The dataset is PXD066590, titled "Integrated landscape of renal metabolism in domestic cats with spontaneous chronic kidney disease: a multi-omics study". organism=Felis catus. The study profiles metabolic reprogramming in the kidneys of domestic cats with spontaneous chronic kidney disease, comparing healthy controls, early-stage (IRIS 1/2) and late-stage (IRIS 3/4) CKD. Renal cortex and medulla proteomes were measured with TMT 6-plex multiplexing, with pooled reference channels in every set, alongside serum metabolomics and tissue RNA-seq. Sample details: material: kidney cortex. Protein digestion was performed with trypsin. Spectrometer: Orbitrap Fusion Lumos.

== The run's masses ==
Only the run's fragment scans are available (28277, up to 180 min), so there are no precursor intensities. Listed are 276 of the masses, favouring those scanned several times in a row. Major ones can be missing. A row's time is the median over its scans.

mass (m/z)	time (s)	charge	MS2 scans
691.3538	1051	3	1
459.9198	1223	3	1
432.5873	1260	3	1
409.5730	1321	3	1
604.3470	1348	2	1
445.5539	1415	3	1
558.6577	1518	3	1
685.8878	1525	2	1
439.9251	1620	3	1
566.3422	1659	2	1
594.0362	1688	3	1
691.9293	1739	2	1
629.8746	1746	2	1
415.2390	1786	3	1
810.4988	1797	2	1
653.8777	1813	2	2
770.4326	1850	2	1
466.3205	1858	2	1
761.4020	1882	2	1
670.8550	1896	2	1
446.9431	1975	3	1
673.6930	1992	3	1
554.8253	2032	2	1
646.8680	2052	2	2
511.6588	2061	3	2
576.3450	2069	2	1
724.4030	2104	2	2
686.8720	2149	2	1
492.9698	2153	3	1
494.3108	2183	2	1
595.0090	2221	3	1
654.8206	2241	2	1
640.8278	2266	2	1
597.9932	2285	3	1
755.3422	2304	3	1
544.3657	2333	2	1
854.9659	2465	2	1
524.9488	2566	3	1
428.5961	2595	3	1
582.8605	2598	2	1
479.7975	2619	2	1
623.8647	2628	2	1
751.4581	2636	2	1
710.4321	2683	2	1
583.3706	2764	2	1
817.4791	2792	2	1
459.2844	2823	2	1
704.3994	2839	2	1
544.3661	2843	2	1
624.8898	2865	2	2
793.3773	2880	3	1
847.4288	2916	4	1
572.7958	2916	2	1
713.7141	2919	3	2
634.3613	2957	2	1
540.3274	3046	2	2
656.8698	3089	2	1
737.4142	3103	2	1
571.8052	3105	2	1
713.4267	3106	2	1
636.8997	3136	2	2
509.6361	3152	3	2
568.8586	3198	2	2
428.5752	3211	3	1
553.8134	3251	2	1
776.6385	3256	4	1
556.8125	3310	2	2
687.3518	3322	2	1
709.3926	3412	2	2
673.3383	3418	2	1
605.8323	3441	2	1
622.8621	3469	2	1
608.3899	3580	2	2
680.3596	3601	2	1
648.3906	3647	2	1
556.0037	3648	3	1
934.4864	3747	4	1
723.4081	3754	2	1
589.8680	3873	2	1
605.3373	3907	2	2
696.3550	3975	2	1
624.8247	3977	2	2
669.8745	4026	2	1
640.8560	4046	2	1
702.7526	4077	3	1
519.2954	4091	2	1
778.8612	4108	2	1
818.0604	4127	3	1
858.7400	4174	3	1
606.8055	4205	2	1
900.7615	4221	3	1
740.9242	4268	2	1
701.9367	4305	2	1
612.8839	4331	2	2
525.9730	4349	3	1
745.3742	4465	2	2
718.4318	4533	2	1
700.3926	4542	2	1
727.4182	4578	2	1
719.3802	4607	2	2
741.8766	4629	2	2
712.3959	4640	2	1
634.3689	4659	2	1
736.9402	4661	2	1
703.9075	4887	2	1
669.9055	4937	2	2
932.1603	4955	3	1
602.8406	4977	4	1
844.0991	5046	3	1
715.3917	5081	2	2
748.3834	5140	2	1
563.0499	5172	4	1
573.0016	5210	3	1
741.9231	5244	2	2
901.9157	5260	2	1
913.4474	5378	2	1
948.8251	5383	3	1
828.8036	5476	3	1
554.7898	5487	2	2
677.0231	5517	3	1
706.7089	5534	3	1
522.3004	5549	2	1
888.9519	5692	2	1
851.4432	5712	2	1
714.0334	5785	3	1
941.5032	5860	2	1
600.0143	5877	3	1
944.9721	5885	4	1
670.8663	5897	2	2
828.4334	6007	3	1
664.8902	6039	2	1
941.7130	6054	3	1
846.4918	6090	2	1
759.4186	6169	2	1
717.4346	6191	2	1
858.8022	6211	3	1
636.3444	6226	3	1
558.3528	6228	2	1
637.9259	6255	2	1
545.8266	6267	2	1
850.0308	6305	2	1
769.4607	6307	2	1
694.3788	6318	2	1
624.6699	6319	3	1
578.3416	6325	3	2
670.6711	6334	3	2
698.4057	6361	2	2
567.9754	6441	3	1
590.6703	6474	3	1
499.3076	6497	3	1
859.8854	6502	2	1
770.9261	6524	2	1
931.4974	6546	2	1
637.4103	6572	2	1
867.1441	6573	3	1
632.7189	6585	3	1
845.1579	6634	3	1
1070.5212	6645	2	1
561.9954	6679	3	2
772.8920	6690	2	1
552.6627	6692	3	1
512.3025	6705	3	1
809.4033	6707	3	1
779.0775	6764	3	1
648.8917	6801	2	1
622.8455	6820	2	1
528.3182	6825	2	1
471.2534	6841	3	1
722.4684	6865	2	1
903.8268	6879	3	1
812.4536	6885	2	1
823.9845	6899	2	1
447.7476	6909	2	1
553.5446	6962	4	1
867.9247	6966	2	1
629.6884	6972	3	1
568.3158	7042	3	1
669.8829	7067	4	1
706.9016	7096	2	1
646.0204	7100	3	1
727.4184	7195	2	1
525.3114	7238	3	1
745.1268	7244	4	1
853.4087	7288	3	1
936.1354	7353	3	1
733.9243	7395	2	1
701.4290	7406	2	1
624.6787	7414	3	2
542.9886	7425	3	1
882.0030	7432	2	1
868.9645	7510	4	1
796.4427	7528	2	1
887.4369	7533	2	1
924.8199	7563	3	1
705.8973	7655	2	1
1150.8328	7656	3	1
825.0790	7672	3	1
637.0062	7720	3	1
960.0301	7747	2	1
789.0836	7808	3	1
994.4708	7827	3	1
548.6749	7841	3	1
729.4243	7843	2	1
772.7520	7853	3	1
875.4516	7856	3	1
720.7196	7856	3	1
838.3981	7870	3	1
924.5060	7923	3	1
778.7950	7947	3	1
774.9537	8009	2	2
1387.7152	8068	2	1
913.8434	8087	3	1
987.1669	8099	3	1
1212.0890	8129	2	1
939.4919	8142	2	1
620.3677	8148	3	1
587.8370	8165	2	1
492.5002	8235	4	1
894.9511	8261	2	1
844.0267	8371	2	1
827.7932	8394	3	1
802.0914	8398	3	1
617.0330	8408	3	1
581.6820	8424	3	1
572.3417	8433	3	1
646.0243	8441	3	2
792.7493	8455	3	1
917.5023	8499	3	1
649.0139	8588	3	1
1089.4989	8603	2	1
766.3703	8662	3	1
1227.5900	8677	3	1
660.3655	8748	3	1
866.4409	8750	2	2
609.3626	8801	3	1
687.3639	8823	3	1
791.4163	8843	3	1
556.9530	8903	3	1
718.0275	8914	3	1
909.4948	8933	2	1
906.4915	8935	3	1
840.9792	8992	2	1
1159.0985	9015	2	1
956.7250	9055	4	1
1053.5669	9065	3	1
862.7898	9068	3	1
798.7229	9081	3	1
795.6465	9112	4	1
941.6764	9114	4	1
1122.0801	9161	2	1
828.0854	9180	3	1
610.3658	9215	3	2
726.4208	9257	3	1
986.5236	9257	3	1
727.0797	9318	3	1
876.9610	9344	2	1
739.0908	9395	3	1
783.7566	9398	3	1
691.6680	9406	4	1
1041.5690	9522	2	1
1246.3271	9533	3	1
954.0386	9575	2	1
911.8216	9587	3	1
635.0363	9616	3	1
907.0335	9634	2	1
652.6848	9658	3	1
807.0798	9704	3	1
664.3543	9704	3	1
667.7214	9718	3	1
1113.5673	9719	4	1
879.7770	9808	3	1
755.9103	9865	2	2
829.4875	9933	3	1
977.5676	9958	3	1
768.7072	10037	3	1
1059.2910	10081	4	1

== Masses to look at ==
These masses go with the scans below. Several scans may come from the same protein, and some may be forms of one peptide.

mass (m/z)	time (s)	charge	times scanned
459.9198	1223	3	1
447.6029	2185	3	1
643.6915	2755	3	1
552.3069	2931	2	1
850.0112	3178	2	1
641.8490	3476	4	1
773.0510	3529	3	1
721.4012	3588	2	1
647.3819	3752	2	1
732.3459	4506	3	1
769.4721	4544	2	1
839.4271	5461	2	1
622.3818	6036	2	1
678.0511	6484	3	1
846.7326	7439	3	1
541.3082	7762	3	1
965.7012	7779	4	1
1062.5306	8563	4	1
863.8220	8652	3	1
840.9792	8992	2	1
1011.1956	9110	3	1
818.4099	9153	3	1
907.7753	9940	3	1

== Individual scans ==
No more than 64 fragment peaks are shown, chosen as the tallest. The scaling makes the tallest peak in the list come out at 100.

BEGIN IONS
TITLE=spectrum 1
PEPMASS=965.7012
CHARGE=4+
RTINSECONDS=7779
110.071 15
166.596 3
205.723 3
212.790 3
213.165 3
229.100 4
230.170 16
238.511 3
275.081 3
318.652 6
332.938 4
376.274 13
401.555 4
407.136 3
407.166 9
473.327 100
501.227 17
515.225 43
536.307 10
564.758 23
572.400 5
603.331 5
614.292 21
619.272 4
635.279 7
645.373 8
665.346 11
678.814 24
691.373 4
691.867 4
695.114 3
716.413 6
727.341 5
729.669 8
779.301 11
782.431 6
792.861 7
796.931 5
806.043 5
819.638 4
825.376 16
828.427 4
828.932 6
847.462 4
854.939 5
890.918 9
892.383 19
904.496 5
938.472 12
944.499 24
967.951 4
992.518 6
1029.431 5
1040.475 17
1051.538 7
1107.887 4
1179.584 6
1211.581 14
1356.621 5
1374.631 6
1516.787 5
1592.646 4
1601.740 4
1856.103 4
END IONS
Top candidate: [TMT6plex]-DC[Carbamidomethyl]NC[Carbamidomethyl]LHVVEPMPVPGHDVEAYC[Carbamidomethyl]LLC[Carbamidomethyl]EC[Carbamidomethyl]K[TMT6plex]
Certainty: confident, 99%
Fragment assignments: y1 376.274 | y2 536.307 | y3 665.346 | y4 825.376 | y5 938.472 | y6 1051.538 | y7 1211.581 | y8 1374.631 | y15 2+ 1040.475 | b3 619.272 | b4 779.301 | b5 892.383 | b6 1029.431 | b6 2+ 515.225 | b7 2+ 564.758 | b8 2+ 614.292 | b9 1356.621 | b9 2+ 678.814 | b10 2+ 727.341 | b11 2+ 792.861 | b13 2+ 890.918 | b15 2+ 967.951 | b17 3+ 729.669 | PM internal 229.100 | C[Carbamidomethyl]N internal 275.081 | PGHD internal 407.166 | PGHDVE internal 635.279 | imm. H 110.071 | intact tag 230.170

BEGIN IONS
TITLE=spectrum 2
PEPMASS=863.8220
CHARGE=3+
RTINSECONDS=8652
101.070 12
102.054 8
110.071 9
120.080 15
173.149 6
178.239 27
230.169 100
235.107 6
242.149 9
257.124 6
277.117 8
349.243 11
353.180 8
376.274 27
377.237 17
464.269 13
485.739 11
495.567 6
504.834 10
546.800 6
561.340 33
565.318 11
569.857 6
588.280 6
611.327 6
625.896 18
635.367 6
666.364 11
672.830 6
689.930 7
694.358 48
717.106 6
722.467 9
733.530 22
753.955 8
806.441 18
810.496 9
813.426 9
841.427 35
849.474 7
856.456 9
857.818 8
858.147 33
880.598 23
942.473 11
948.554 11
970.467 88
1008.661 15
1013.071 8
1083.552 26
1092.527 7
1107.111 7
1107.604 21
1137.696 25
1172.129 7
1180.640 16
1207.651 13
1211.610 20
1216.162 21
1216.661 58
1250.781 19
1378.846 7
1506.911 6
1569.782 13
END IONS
Top candidate: [TMT6plex]-FSTEFELQQLEQFK[TMT6plex]K[TMT6plex]
Certainty: confident, 99%
Fragment assignments: y1 376.274 | y2 733.530 | y3 880.598 | y4 1008.661 | y4 2+ 504.834 | y5 1137.696 | y6 1250.781 | y6 2+ 625.896 | y7 1378.846 | y7 2+ 689.930 | y8 1506.911 | y8 2+ 753.955 | y9 2+ 810.496 | y11 2+ 948.554 | y12 2+ 1013.071 | y14 2+ 1107.111 | b1 377.237 | b2 464.269 | b3 565.318 | b4 694.358 | b5 841.427 | b6 970.467 | b7 1083.552 | b8 1211.610 | a1 349.243 | a4 666.364 | a5 813.426 | a6 942.473 | parent-H2O 3+ 857.818 | parent-NH3 3+ 858.147 | LQ internal 242.149 | QQ internal 257.124 | EF internal 277.117 | imm. Q 101.070 | imm. E 102.054 | imm. F 120.080 | intact tag 230.169

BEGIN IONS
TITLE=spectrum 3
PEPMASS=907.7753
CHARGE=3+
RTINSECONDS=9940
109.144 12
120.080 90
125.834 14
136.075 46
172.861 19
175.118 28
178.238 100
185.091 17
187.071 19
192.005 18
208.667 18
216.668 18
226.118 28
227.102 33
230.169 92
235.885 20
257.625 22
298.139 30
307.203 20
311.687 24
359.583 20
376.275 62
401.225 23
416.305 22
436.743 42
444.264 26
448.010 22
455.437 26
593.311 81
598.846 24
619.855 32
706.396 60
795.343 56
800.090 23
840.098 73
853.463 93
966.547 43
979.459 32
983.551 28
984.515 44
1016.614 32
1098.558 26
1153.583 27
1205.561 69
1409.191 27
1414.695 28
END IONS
Top candidate: [TMT6plex]-FSEIFLGEFDTPEAIWSSEMR picked at isotope +1
Certainty: probable, 90%
Fragment assignments: y1 175.118 | y6 795.343 | y8 979.459 | y10 1205.561 | b3 593.311 | b4 706.396 | b5 853.463 | b6 966.547 | b10 1414.695 | PEA internal 298.139 | imm. F 120.080 | intact tag 230.169

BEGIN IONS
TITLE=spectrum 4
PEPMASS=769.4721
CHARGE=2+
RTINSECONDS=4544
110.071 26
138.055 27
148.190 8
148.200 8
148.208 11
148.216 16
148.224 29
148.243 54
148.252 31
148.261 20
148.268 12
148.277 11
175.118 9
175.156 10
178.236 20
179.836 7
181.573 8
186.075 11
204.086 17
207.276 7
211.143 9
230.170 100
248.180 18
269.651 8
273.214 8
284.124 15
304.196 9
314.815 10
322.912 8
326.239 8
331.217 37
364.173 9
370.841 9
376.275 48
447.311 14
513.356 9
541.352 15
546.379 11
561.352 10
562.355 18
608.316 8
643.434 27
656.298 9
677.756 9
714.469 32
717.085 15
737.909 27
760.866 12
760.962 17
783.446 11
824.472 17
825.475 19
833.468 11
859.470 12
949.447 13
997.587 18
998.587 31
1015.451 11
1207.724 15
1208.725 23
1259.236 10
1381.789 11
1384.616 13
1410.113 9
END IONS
Top candidate: [TMT6plex]-TPLPADAPVAK[TMT6plex]
Certainty: confident, 99%
Fragment assignments: y1 376.275 | y2 447.311 | y3 546.379 | y4 643.434 | y5 714.469 | y8 997.587 | y10 1207.724 | b1 331.217 | b3 541.352 | b6 824.472 | a3 513.356 | parent-NH3 2+ 760.962 | PAD internal 284.124 | intact tag 230.170

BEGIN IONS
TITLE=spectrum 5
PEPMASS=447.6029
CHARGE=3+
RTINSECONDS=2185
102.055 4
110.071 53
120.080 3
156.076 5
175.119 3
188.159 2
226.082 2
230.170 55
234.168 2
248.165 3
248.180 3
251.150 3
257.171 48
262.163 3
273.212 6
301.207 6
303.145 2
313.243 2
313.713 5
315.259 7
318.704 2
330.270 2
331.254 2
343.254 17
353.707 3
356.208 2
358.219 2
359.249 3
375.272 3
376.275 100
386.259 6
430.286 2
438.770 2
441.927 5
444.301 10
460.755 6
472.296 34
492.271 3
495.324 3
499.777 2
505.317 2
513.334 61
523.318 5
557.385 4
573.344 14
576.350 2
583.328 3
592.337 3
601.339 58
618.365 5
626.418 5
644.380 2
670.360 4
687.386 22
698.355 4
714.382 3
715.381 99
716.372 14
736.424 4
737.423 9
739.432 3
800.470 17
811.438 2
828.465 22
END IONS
Top candidate: [TMT6plex]-LEENLHK[TMT6plex]
Certainty: confident, 99%
Fragment assignments: y1 376.275 | y2 513.334 | y2 2+ 257.171 | y3 626.418 | y3 2+ 313.713 | y6 2+ 499.777 | b1 343.254 | b2 472.296 | b3 601.339 | b4 715.381 | b5 828.465 | y1-NH3 359.249 | y2-H2O 495.324 | b3-H2O 583.328 | b4-NH3 698.355 | b5-NH3 811.438 | a1 315.259 | a2 444.301 | a3 573.344 | a4 687.386 | a5 800.470 | parent-NH3 3+ 441.927 | LH internal 251.150 | imm. E 102.055 | imm. H 110.071 | intact tag 230.170

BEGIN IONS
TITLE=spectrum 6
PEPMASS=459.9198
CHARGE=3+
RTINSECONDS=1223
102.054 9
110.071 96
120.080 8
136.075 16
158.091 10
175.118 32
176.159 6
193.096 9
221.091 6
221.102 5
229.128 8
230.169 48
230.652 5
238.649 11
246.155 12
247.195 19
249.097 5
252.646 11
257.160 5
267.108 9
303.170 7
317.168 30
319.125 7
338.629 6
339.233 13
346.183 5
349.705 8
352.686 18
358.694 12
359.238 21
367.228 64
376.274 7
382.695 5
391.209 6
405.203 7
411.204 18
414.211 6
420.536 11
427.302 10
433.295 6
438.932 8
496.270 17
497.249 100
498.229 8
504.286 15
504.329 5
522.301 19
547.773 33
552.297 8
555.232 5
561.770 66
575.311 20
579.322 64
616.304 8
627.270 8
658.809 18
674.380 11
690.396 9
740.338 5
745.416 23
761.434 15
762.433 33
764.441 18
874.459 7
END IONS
Top candidate: [TMT6plex]-HHEAVDSVVR
Certainty: confident, 99%
Fragment assignments: y1 175.118 | y5 575.311 | y6 674.380 | y7 745.416 | y8 874.459 | b1 367.228 | b2 504.286 | b2 2+ 252.646 | b3 2+ 317.168 | b4 2+ 352.686 | y1-NH3 158.091 | y2-NH3 257.160 | a1 339.233 | imm. E 102.054 | imm. H 110.071 | intact tag 230.169

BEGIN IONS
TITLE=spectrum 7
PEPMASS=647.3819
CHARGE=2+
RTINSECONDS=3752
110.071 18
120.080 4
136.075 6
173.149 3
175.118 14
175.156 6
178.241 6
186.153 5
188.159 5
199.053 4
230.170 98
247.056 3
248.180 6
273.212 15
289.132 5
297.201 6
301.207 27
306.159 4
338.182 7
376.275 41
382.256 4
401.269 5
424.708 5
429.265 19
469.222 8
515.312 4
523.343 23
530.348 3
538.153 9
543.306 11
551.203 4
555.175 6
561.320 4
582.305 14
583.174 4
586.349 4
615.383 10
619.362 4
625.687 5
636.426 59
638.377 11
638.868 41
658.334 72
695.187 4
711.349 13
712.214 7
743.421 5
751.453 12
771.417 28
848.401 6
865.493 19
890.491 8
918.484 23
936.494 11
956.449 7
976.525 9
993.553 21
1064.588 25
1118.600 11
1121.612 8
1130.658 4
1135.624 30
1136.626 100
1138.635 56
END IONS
Top candidate: [TMT6plex]-AQNDLFK[TMT6plex]
Certainty: confident, 99%
Fragment assignments: y1 376.275 | y2 523.343 | y3 636.426 | y4 751.453 | y5 865.493 | y6 993.553 | b1 301.207 | b2 429.265 | b3 543.306 | b4 658.334 | b5 771.417 | b6 918.484 | y6-NH3 976.525 | a1 273.212 | a2 401.269 | a3 515.312 | a5 743.421 | a6 890.491 | parent-H2O 2+ 638.377 | parent-NH3 2+ 638.868 | imm. F 120.080 | intact tag 230.170

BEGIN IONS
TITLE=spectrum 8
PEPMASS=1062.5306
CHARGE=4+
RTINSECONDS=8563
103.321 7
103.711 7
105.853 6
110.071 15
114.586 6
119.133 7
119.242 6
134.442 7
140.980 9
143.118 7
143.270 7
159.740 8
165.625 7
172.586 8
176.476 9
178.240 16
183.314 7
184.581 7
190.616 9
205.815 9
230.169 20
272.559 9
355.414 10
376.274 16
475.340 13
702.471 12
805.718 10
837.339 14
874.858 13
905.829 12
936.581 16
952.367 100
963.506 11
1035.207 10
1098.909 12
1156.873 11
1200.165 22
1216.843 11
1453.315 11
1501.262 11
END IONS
Top candidate: unassigned

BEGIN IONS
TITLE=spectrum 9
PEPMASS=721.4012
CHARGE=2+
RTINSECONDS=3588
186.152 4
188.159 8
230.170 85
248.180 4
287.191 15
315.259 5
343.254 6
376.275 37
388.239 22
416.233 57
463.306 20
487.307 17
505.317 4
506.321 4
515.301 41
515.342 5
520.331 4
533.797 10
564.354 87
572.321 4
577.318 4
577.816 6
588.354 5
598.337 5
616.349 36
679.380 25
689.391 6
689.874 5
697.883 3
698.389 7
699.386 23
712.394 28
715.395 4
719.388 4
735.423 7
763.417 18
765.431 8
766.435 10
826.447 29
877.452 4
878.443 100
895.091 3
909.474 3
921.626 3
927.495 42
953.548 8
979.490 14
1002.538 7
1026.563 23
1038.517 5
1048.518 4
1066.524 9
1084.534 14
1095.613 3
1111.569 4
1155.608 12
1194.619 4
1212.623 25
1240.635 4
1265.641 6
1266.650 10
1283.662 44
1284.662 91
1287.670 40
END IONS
Top candidate: [TMT6plex]-GEVTFDTSK[TMT6plex]
Certainty: confident, 99%
Fragment assignments: y1 376.275 | y2 463.306 | y3 564.354 | y4 679.380 | y5 826.447 | y6 927.495 | y7 1026.563 | y8 1155.608 | b1 287.191 | b2 416.233 | b3 515.301 | b4 616.349 | b5 763.417 | b6 878.443 | b7 979.490 | b8 1066.524 | b4-H2O 598.337 | b8-H2O 1048.518 | a2 388.239 | a3 487.307 | a4 588.354 | a5 735.423 | parent-H2O 2+ 712.394 | intact tag 230.170

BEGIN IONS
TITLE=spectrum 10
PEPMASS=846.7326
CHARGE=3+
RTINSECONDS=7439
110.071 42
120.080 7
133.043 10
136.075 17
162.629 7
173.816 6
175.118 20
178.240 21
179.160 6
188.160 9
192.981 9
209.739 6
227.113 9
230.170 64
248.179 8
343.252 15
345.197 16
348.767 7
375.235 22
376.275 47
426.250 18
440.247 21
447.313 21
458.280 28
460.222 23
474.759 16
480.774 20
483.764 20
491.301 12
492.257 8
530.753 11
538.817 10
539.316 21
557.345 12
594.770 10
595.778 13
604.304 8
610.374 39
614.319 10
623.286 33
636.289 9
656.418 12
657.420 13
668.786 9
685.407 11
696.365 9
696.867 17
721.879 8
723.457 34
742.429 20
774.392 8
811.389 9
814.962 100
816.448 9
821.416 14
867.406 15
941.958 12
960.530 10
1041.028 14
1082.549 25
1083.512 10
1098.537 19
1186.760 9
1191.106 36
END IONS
Top candidate: [TMT6plex]-DDYPFC[Carbamidomethyl]VDC[Carbamidomethyl]YNHLYAK[TMT6plex]
Certainty: confident, 99%
Fragment assignments: y1 376.275 | y2 447.313 | y3 610.374 | y4 723.457 | b1 345.197 | b2 460.222 | b3 623.286 | b5 867.406 | imm. H 110.071 | imm. F 120.080 | imm. C(cam) 133.043 | imm. Y 136.075 | intact tag 230.170

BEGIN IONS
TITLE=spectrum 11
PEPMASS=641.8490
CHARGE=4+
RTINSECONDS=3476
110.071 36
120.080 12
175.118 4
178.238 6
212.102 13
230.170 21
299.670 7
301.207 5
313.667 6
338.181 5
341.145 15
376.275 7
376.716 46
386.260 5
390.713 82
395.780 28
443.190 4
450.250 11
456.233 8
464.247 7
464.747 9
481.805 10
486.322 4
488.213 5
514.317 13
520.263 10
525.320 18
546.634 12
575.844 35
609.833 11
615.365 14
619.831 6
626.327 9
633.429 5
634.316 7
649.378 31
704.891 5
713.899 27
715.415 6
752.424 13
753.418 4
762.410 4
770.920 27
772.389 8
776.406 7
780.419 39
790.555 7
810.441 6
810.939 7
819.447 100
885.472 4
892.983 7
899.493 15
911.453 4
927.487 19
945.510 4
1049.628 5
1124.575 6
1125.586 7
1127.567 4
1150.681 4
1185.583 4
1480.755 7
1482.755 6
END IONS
Top candidate: [TMT6plex]-VGQEHFPNEFTSGDGK[TMT6plex]K[TMT6plex]
Certainty: confident, 99%
Fragment assignments: y1 376.275 | y3 790.555 | y3 2+ 395.780 | y5 2+ 481.805 | y6 1049.628 | y6 2+ 525.320 | y7 1150.681 | y7 2+ 575.844 | y8 2+ 649.378 | y9 2+ 713.899 | y10 2+ 770.920 | y11 2+ 819.447 | y11 3+ 546.634 | y12 2+ 892.983 | b2 386.260 | b3 514.317 | b5 780.419 | b5 2+ 390.713 | b6 927.487 | b6 2+ 464.247 | b9 2+ 634.316 | y9-H2O 2+ 704.891 | y11-H2O 2+ 810.441 | y11-NH3 2+ 810.939 | b5-H2O 762.410 | a3 486.322 | a5 752.424 | a6 899.493 | PN internal 212.102 | PNE internal 341.145 | FPNE internal 488.213 | imm. H 110.071 | imm. F 120.080 | intact tag 230.170

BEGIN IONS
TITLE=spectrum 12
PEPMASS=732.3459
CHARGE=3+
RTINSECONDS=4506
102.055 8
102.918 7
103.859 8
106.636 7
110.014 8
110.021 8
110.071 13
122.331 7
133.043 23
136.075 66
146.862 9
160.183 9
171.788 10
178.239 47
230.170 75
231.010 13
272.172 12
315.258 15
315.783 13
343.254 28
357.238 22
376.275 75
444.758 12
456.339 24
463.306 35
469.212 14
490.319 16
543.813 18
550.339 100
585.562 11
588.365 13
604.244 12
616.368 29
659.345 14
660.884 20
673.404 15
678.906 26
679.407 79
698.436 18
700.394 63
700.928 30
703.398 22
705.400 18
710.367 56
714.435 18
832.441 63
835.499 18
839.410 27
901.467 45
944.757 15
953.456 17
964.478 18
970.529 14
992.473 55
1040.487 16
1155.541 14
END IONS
Top candidate: [TMT6plex]-LLC[Carbamidomethyl]SEC[Carbamidomethyl]YSNEC[Carbamidomethyl]SSK[TMT6plex]
Certainty: confident, 99%
Fragment assignments: y1 376.275 | y2 463.306 | y3 550.339 | y4 710.367 | y5 839.410 | y6 953.456 | y7 1040.487 | b1 343.254 | b2 456.339 | b3 616.368 | b4 703.398 | b5 832.441 | b6 992.473 | b7 1155.541 | a1 315.258 | a6 964.478 | imm. E 102.055 | imm. C(cam) 133.043 | imm. Y 136.075 | intact tag 230.170

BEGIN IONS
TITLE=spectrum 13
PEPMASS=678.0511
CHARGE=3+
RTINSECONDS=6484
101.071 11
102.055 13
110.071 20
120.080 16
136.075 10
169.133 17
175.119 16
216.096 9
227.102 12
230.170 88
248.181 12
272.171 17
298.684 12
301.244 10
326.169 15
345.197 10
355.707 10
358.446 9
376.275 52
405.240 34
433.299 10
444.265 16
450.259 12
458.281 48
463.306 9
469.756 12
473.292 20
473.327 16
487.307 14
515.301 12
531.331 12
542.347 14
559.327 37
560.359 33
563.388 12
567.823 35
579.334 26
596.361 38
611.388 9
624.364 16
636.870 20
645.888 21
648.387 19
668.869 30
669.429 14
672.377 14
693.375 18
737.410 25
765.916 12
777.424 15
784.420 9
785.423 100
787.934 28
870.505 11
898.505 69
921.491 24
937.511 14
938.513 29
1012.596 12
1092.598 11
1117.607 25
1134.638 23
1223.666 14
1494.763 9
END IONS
Top candidate: [TMT6plex]-LDTPELPVEVNPARPR
Certainty: confident, 99%
Fragment assignments: y1 175.119 | y2 272.171 | y5 596.361 | y5 2+ 298.684 | y6 2+ 355.707 | y7 2+ 405.240 | y8 938.513 | y8 2+ 469.756 | y10 1134.638 | y10 2+ 567.823 | y11 2+ 624.364 | y13 2+ 737.410 | y14 2+ 787.934 | b2 458.281 | b3 559.327 | b5 785.423 | b6 898.505 | b9 1223.666 | y5-NH3 579.334 | y6-NH3 693.375 | y8-NH3 921.491 | y10-NH3 1117.607 | a3 531.331 | parent-NH3 3+ 672.377 | PE internal 227.102 | PVE internal 326.169 | imm. E 102.055 | intact tag 230.170

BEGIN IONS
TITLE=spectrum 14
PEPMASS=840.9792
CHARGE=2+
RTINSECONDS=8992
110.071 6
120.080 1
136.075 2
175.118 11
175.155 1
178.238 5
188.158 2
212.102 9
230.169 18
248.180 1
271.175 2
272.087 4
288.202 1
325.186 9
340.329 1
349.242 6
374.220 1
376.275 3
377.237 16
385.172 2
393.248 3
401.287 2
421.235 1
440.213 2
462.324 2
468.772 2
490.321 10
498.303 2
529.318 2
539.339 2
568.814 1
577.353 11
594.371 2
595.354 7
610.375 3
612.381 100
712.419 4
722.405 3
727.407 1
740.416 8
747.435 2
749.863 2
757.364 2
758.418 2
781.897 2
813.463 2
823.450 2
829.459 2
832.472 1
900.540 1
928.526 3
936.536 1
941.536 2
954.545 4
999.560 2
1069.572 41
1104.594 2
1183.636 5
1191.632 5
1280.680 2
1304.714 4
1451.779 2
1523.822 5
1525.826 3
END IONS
Top candidate: [TMT6plex]-FLSYTLDPNLIR
Certainty: confident, 99%
Fragment assignments: y1 175.118 | y2 288.202 | y3 401.287 | y5 612.381 | y6 727.407 | y8 941.536 | y9 1104.594 | y10 1191.632 | y11 1304.714 | b1 377.237 | b2 490.321 | b3 577.353 | b4 740.416 | b6 954.545 | b7 1069.572 | y2-NH3 271.175 | y4-NH3 498.303 | y5-NH3 595.354 | b4-H2O 722.405 | b5-H2O 823.450 | b6-H2O 936.536 | a1 349.242 | a2 462.324 | a4 712.419 | PN internal 212.102 | PNL internal 325.186 | LDPN internal 440.213 | imm. F 120.080 | imm. Y 136.075 | intact tag 230.169

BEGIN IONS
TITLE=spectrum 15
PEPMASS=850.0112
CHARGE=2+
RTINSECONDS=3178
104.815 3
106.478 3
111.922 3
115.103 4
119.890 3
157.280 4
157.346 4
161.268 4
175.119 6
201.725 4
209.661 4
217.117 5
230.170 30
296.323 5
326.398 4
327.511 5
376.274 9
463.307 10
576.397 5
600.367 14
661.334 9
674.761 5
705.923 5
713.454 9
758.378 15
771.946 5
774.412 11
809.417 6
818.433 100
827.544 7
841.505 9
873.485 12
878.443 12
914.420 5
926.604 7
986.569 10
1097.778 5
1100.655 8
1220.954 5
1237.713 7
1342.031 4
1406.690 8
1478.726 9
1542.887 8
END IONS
Top candidate: [TMT6plex]-ESTNIVIIHSK[TMT6plex]
Certainty: confident, 99%
Fragment assignments: y1 376.274 | y2 463.307 | y3 600.367 | y4 713.454 | b4 661.334 | b5 774.412 | b6 873.485 | b7 986.569 | intact tag 230.170

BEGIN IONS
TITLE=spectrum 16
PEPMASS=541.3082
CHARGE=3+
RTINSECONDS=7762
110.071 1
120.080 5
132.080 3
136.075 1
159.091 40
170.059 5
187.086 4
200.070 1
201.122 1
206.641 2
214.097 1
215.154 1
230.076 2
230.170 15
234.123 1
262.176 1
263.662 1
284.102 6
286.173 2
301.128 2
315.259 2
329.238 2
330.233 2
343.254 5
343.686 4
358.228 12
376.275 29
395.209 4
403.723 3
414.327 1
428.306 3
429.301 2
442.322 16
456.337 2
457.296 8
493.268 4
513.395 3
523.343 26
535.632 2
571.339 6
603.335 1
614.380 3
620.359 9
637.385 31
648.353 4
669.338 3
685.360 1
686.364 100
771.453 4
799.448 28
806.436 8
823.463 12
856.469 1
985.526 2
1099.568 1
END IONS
Top candidate: [TMT6plex]-QVNDIWNFK[TMT6plex]
Certainty: confident, 99%
Fragment assignments: y1 376.275 | y2 523.343 | y2 2+ 262.176 | y3 637.385 | y4 823.463 | b1 358.228 | b2 457.296 | b3 571.339 | b4 686.364 | b5 799.448 | b6 985.526 | b7 1099.568 | y3-NH3 620.359 | y4-NH3 806.436 | y4-NH3 2+ 403.723 | b4-NH3 669.338 | a1 330.233 | a2 429.301 | a5 771.453 | parent-NH3 3+ 535.632 | ND internal 230.076 | WN internal 301.128 | imm. F 120.080 | imm. W 159.091 | intact tag 230.170

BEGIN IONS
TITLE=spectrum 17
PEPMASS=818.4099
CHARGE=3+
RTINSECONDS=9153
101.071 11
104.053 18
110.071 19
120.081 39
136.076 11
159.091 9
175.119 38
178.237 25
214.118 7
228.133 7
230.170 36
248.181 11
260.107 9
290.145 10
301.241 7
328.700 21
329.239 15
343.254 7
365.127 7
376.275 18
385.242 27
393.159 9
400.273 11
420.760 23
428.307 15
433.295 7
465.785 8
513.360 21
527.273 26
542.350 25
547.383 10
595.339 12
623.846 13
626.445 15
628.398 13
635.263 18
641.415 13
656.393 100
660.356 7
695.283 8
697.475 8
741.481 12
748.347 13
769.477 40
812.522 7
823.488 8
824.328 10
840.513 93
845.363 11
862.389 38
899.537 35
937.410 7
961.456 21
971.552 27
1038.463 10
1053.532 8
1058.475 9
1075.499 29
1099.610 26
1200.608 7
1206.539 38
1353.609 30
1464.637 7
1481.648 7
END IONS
Top candidate: [TMT6plex]-VVNNLAMQFMNVNLSEEDR picked at isotope +1
Certainty: confident, 99%
Fragment assignments: y1 175.119 | y2 290.145 | y5 635.263 | y6 748.347 | y7 862.389 | y8 961.456 | y9 1075.499 | y10 1206.539 | y11 1353.609 | b1 329.239 | b2 428.307 | b3 542.350 | b4 656.393 | b5 769.477 | b6 840.513 | b7 971.552 | b8 1099.610 | y7-NH3 845.363 | y9-NH3 1058.475 | y12-NH3 1464.637 | b6-NH3 823.488 | a1 301.241 | a4 628.398 | a5 741.481 | a6 812.522 | VN internal 214.118 | NL internal 228.133 | MQ internal 260.107 | FMN internal 393.159 | imm. Q 101.071 | imm. M 104.053 | imm. F 120.081 | intact tag 230.170

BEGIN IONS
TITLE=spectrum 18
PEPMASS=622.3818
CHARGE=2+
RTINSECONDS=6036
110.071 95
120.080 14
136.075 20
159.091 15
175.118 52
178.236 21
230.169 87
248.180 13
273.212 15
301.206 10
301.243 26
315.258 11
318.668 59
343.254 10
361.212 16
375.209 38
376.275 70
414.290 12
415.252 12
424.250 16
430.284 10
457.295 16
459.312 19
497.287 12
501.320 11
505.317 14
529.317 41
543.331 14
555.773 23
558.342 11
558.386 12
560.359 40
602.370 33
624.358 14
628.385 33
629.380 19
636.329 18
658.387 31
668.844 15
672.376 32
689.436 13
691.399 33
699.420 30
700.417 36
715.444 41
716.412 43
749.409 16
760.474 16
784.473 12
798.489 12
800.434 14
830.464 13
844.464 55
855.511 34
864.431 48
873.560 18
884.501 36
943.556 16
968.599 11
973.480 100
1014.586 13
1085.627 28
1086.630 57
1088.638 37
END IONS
Top candidate: [TMT6plex]-ALDVAVGITR
Certainty: confident, 99%
Fragment assignments: y1 175.118 | y7 715.444 | y8 830.464 | y9 943.556 | b1 301.206 | b2 414.290 | b3 529.317 | b4 628.385 | b5 699.420 | b6 798.489 | b7 855.511 | b8 968.599 | a1 273.212 | a3 501.320 | intact tag 230.169

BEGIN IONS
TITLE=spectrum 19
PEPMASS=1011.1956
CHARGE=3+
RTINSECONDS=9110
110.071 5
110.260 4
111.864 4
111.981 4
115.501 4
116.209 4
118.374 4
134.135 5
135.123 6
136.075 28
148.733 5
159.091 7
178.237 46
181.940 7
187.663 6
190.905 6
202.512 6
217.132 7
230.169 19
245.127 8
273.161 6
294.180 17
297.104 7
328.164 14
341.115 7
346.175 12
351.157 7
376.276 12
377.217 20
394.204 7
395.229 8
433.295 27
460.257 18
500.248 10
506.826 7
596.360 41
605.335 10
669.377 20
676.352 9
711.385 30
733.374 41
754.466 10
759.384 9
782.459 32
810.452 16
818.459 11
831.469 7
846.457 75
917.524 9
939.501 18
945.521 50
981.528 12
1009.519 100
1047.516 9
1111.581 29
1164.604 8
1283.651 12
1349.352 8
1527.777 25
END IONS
Top candidate: [TMT6plex]-M[Oxidation]DIAGIYPPVTTPFTATAEVDYGK[TMT6plex]
Certainty: confident, 99%
Fragment assignments: y1 376.276 | y2 433.295 | y3 596.360 | y4 711.385 | y5 810.452 | y6 939.501 | y8 1111.581 | y12 1527.777 | b4 676.352 | b5 733.374 | b6 846.457 | b7 1009.519 | y9-H2O 1164.604 | b5-CH4SO 669.377 | b6-CH4SO 782.459 | b7-CH4SO 945.521 | a6 818.459 | a7 981.528 | PF-CO internal 217.132 | PF internal 245.127 | PPV internal 294.180 | TPF-H2O internal 328.164 | TPF internal 346.175 | PPVT internal 395.229 | imm. Y 136.075 | intact tag 230.169

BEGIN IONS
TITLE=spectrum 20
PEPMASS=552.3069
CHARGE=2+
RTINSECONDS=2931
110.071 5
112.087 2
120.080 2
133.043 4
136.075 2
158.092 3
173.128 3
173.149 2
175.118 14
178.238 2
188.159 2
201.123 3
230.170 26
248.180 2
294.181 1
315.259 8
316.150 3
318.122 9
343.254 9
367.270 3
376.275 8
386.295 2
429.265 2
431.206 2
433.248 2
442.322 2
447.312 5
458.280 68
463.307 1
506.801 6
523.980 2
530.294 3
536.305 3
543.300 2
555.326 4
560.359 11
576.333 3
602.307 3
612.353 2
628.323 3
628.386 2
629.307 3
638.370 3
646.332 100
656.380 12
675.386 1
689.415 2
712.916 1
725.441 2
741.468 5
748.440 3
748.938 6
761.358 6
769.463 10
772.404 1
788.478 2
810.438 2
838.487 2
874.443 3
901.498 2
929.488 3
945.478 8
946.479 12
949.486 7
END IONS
Top candidate: [TMT6plex]-IDPTLC[Carbamidomethyl]R
Certainty: confident, 99%
Fragment assignments: y1 175.118 | y5 646.332 | y6 761.358 | b1 343.254 | b2 458.280 | b4 656.380 | b5 769.463 | b6 929.488 | y1-NH3 158.092 | y2-NH3 318.122 | y3-NH3 431.206 | y5-H2O 628.323 | y5-NH3 629.307 | b4-H2O 638.370 | a1 315.259 | a4 628.386 | a5 741.468 | a6 901.498 | parent-H2O 2+ 543.300 | imm. R-NH3 112.087 | imm. C(cam) 133.043 | intact tag 230.170

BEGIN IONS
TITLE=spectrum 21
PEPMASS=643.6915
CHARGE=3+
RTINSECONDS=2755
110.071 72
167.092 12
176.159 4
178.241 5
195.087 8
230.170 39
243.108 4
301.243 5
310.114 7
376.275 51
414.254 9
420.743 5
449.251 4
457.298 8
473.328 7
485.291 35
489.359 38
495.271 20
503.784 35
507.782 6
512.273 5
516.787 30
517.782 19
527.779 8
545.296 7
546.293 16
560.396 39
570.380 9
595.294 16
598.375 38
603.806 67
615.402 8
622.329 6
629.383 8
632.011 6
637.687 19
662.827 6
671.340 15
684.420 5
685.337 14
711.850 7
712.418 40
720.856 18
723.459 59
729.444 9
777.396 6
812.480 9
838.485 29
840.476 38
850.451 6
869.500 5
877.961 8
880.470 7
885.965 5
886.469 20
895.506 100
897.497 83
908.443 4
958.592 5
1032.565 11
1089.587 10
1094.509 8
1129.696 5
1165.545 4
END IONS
Top candidate: [TMT6plex]-PSAINQGHGDYALK[TMT6plex]
Certainty: confident, 99%
Fragment assignments: y1 376.275 | y2 489.359 | y3 560.396 | y4 723.459 | y5 838.485 | y6 895.506 | y7 1032.565 | y7 2+ 516.787 | y8 1089.587 | y8 2+ 545.296 | b2 414.254 | b3 485.291 | b4 598.375 | b5 712.418 | b6 840.476 | b7 897.497 | b8 2+ 517.782 | b9 2+ 546.293 | b10 2+ 603.806 | b11 2+ 685.337 | b12 2+ 720.856 | b13 2+ 777.396 | y7-H2O 2+ 507.782 | b7-NH3 880.470 | b10-NH3 2+ 595.294 | b12-H2O 2+ 711.850 | a3 457.298 | a4 570.380 | a5 684.420 | a6 812.480 | a7 869.500 | parent-H2O 3+ 637.687 | GH-CO internal 167.092 | GH internal 195.087 | NQ internal 243.108 | HGD internal 310.114 | imm. H 110.071 | intact tag 230.170

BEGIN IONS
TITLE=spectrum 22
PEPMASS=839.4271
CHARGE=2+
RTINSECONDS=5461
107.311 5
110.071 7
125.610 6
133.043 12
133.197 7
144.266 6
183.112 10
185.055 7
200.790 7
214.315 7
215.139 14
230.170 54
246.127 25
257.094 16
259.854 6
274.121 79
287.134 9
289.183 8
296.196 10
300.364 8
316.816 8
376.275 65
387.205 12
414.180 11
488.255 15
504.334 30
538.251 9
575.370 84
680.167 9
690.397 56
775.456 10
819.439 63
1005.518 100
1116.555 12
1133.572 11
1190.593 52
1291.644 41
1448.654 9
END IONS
Top candidate: LC[Carbamidomethyl]LTGQWEDAQK[TMT6plex]
Certainty: confident, 99%
Fragment assignments: y1 376.275 | y2 504.334 | y3 575.370 | y4 690.397 | y5 819.439 | y6 1005.518 | y7 1133.572 | y8 1190.593 | y9 1291.644 | b2 274.121 | b3 387.205 | b4 488.255 | y7-NH3 1116.555 | a2 246.127 | LT internal 215.139 | TGQ internal 287.134 | imm. C(cam) 133.043 | intact tag 230.170

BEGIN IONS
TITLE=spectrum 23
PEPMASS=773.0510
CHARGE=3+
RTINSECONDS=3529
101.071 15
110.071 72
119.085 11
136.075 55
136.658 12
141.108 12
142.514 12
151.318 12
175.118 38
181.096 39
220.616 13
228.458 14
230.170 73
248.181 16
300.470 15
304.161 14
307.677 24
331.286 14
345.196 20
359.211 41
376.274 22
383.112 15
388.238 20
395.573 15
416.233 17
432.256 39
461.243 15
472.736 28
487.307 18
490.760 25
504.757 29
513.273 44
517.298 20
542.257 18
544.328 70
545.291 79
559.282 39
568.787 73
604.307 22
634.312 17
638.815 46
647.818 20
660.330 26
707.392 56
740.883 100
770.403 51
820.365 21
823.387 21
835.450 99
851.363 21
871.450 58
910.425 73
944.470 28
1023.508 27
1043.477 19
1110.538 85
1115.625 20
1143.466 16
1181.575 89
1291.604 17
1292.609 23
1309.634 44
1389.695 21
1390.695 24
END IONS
Top candidate: [TMT6plex]-EWPQTHQASISYTGPTER
Certainty: confident, 99%
Fragment assignments: y1 175.118 | y2 304.161 | y5 559.282 | y6 660.330 | y7 823.387 | y8 910.425 | y9 1023.508 | y10 1110.538 | y11 1181.575 | y12 1309.634 | b1 359.211 | b2 545.291 | b4 770.403 | b5 871.450 | b6 2+ 504.757 | b7 2+ 568.787 | b8 2+ 604.307 | b9 2+ 647.818 | y5-NH3 542.257 | y12-NH3 1292.609 | b9-H2O 2+ 638.815 | b10-NH3 1390.695 | a2 517.298 | imm. Q 101.071 | imm. H 110.071 | imm. Y 136.075 | intact tag 230.170

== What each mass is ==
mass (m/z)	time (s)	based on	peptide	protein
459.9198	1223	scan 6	[TMT6plex]-HHEAVDSVVR	Receptor expression-enhancing protein 6 (A0ABI8A508)
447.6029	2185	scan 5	[TMT6plex]-LEENLHK[TMT6plex]	HOGA1
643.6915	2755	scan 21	[TMT6plex]-PSAINQGHGDYALK[TMT6plex]	ANPEP
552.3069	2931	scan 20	[TMT6plex]-IDPTLC[Carbamidomethyl]R	EIF2S3
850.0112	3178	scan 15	[TMT6plex]-ESTNIVIIHSK[TMT6plex]	ANPEP
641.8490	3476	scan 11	[TMT6plex]-VGQEHFPNEFTSGDGK[TMT6plex]K[TMT6plex]	UPB1
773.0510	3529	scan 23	[TMT6plex]-EWPQTHQASISYTGPTER	AGK
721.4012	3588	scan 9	[TMT6plex]-GEVTFDTSK[TMT6plex]	GFUS
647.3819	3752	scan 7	[TMT6plex]-AQNDLFK[TMT6plex]	ANPEP
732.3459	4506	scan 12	[TMT6plex]-LLC[Carbamidomethyl]SEC[Carbamidomethyl]YSNEC[Carbamidomethyl]SSK[TMT6plex]	FHL5
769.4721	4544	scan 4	[TMT6plex]-TPLPADAPVAK[TMT6plex]	UPB1
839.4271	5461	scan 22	LC[Carbamidomethyl]LTGQWEDAQK[TMT6plex]	HOGA1
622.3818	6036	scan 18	[TMT6plex]-ALDVAVGITR	Receptor expression-enhancing protein 6 (A0ABI8A508)
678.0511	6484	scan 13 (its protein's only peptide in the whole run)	[TMT6plex]-LDTPELPVEVNPARPR	SELENOH (rests on one peptide)
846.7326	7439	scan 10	[TMT6plex]-DDYPFC[Carbamidomethyl]VDC[Carbamidomethyl]YNHLYAK[TMT6plex]	FHL5
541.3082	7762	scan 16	[TMT6plex]-QVNDIWNFK[TMT6plex]	UPB1
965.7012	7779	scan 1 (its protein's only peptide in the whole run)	[TMT6plex]-DC[Carbamidomethyl]NC[Carbamidomethyl]LHVVEPMPVPGHDVEAYC[Carbamidomethyl]LLC[Carbamidomethyl]EC[Carbamidomethyl]K[TMT6plex]	TMEM9 (rests on one peptide)
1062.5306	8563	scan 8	no label	-
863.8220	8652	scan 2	[TMT6plex]-FSTEFELQQLEQFK[TMT6plex]K[TMT6plex]	ANPEP
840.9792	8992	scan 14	[TMT6plex]-FLSYTLDPNLIR	ANPEP
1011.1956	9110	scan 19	[TMT6plex]-M[Oxidation]DIAGIYPPVTTPFTATAEVDYGK[TMT6plex]	HOGA1
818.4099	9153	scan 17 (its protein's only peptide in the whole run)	[TMT6plex]-VVNNLAMQFMNVNLSEEDR picked at isotope +1	BID (rests on one peptide)
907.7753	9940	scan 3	[TMT6plex]-FSEIFLGEFDTPEAIWSSEMR picked at isotope +1	DNAJC13

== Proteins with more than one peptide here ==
- Scans 2, 7, 14, 15 and 21: 5 peptides of Aminopeptidase N (ANPEP, P79171). These scans cover residues 113-123, 305-318, 608-614, 845-856 and 910-924 of its 967 residues.
- Scans 4, 11 and 16: 3 peptides of CN hydrolase domain-containing protein (UPB1, A0ABI8A9B9). These scans cover residues 81-91, 289-305 and 349-357 of its 384 residues.
- Scans 5, 19 and 22: 3 peptides of 4-hydroxy-2-oxoglutarate aldolase 1 (HOGA1, A0ABI7Y8B5). These scans cover residues 33-63 and 93-104 of its 164 residues.
- Scans 6 and 18: 2 peptides of Receptor expression-enhancing protein 6 (A0ABI8A508). These scans cover residues 262-271 and 277-286 of its 584 residues.
- Scans 10 and 12: 2 peptides of Four and a half LIM domains protein 5 (FHL5, A0ABI7WVK2). These scans cover residues 102-115 and 219-234 of its 298 residues.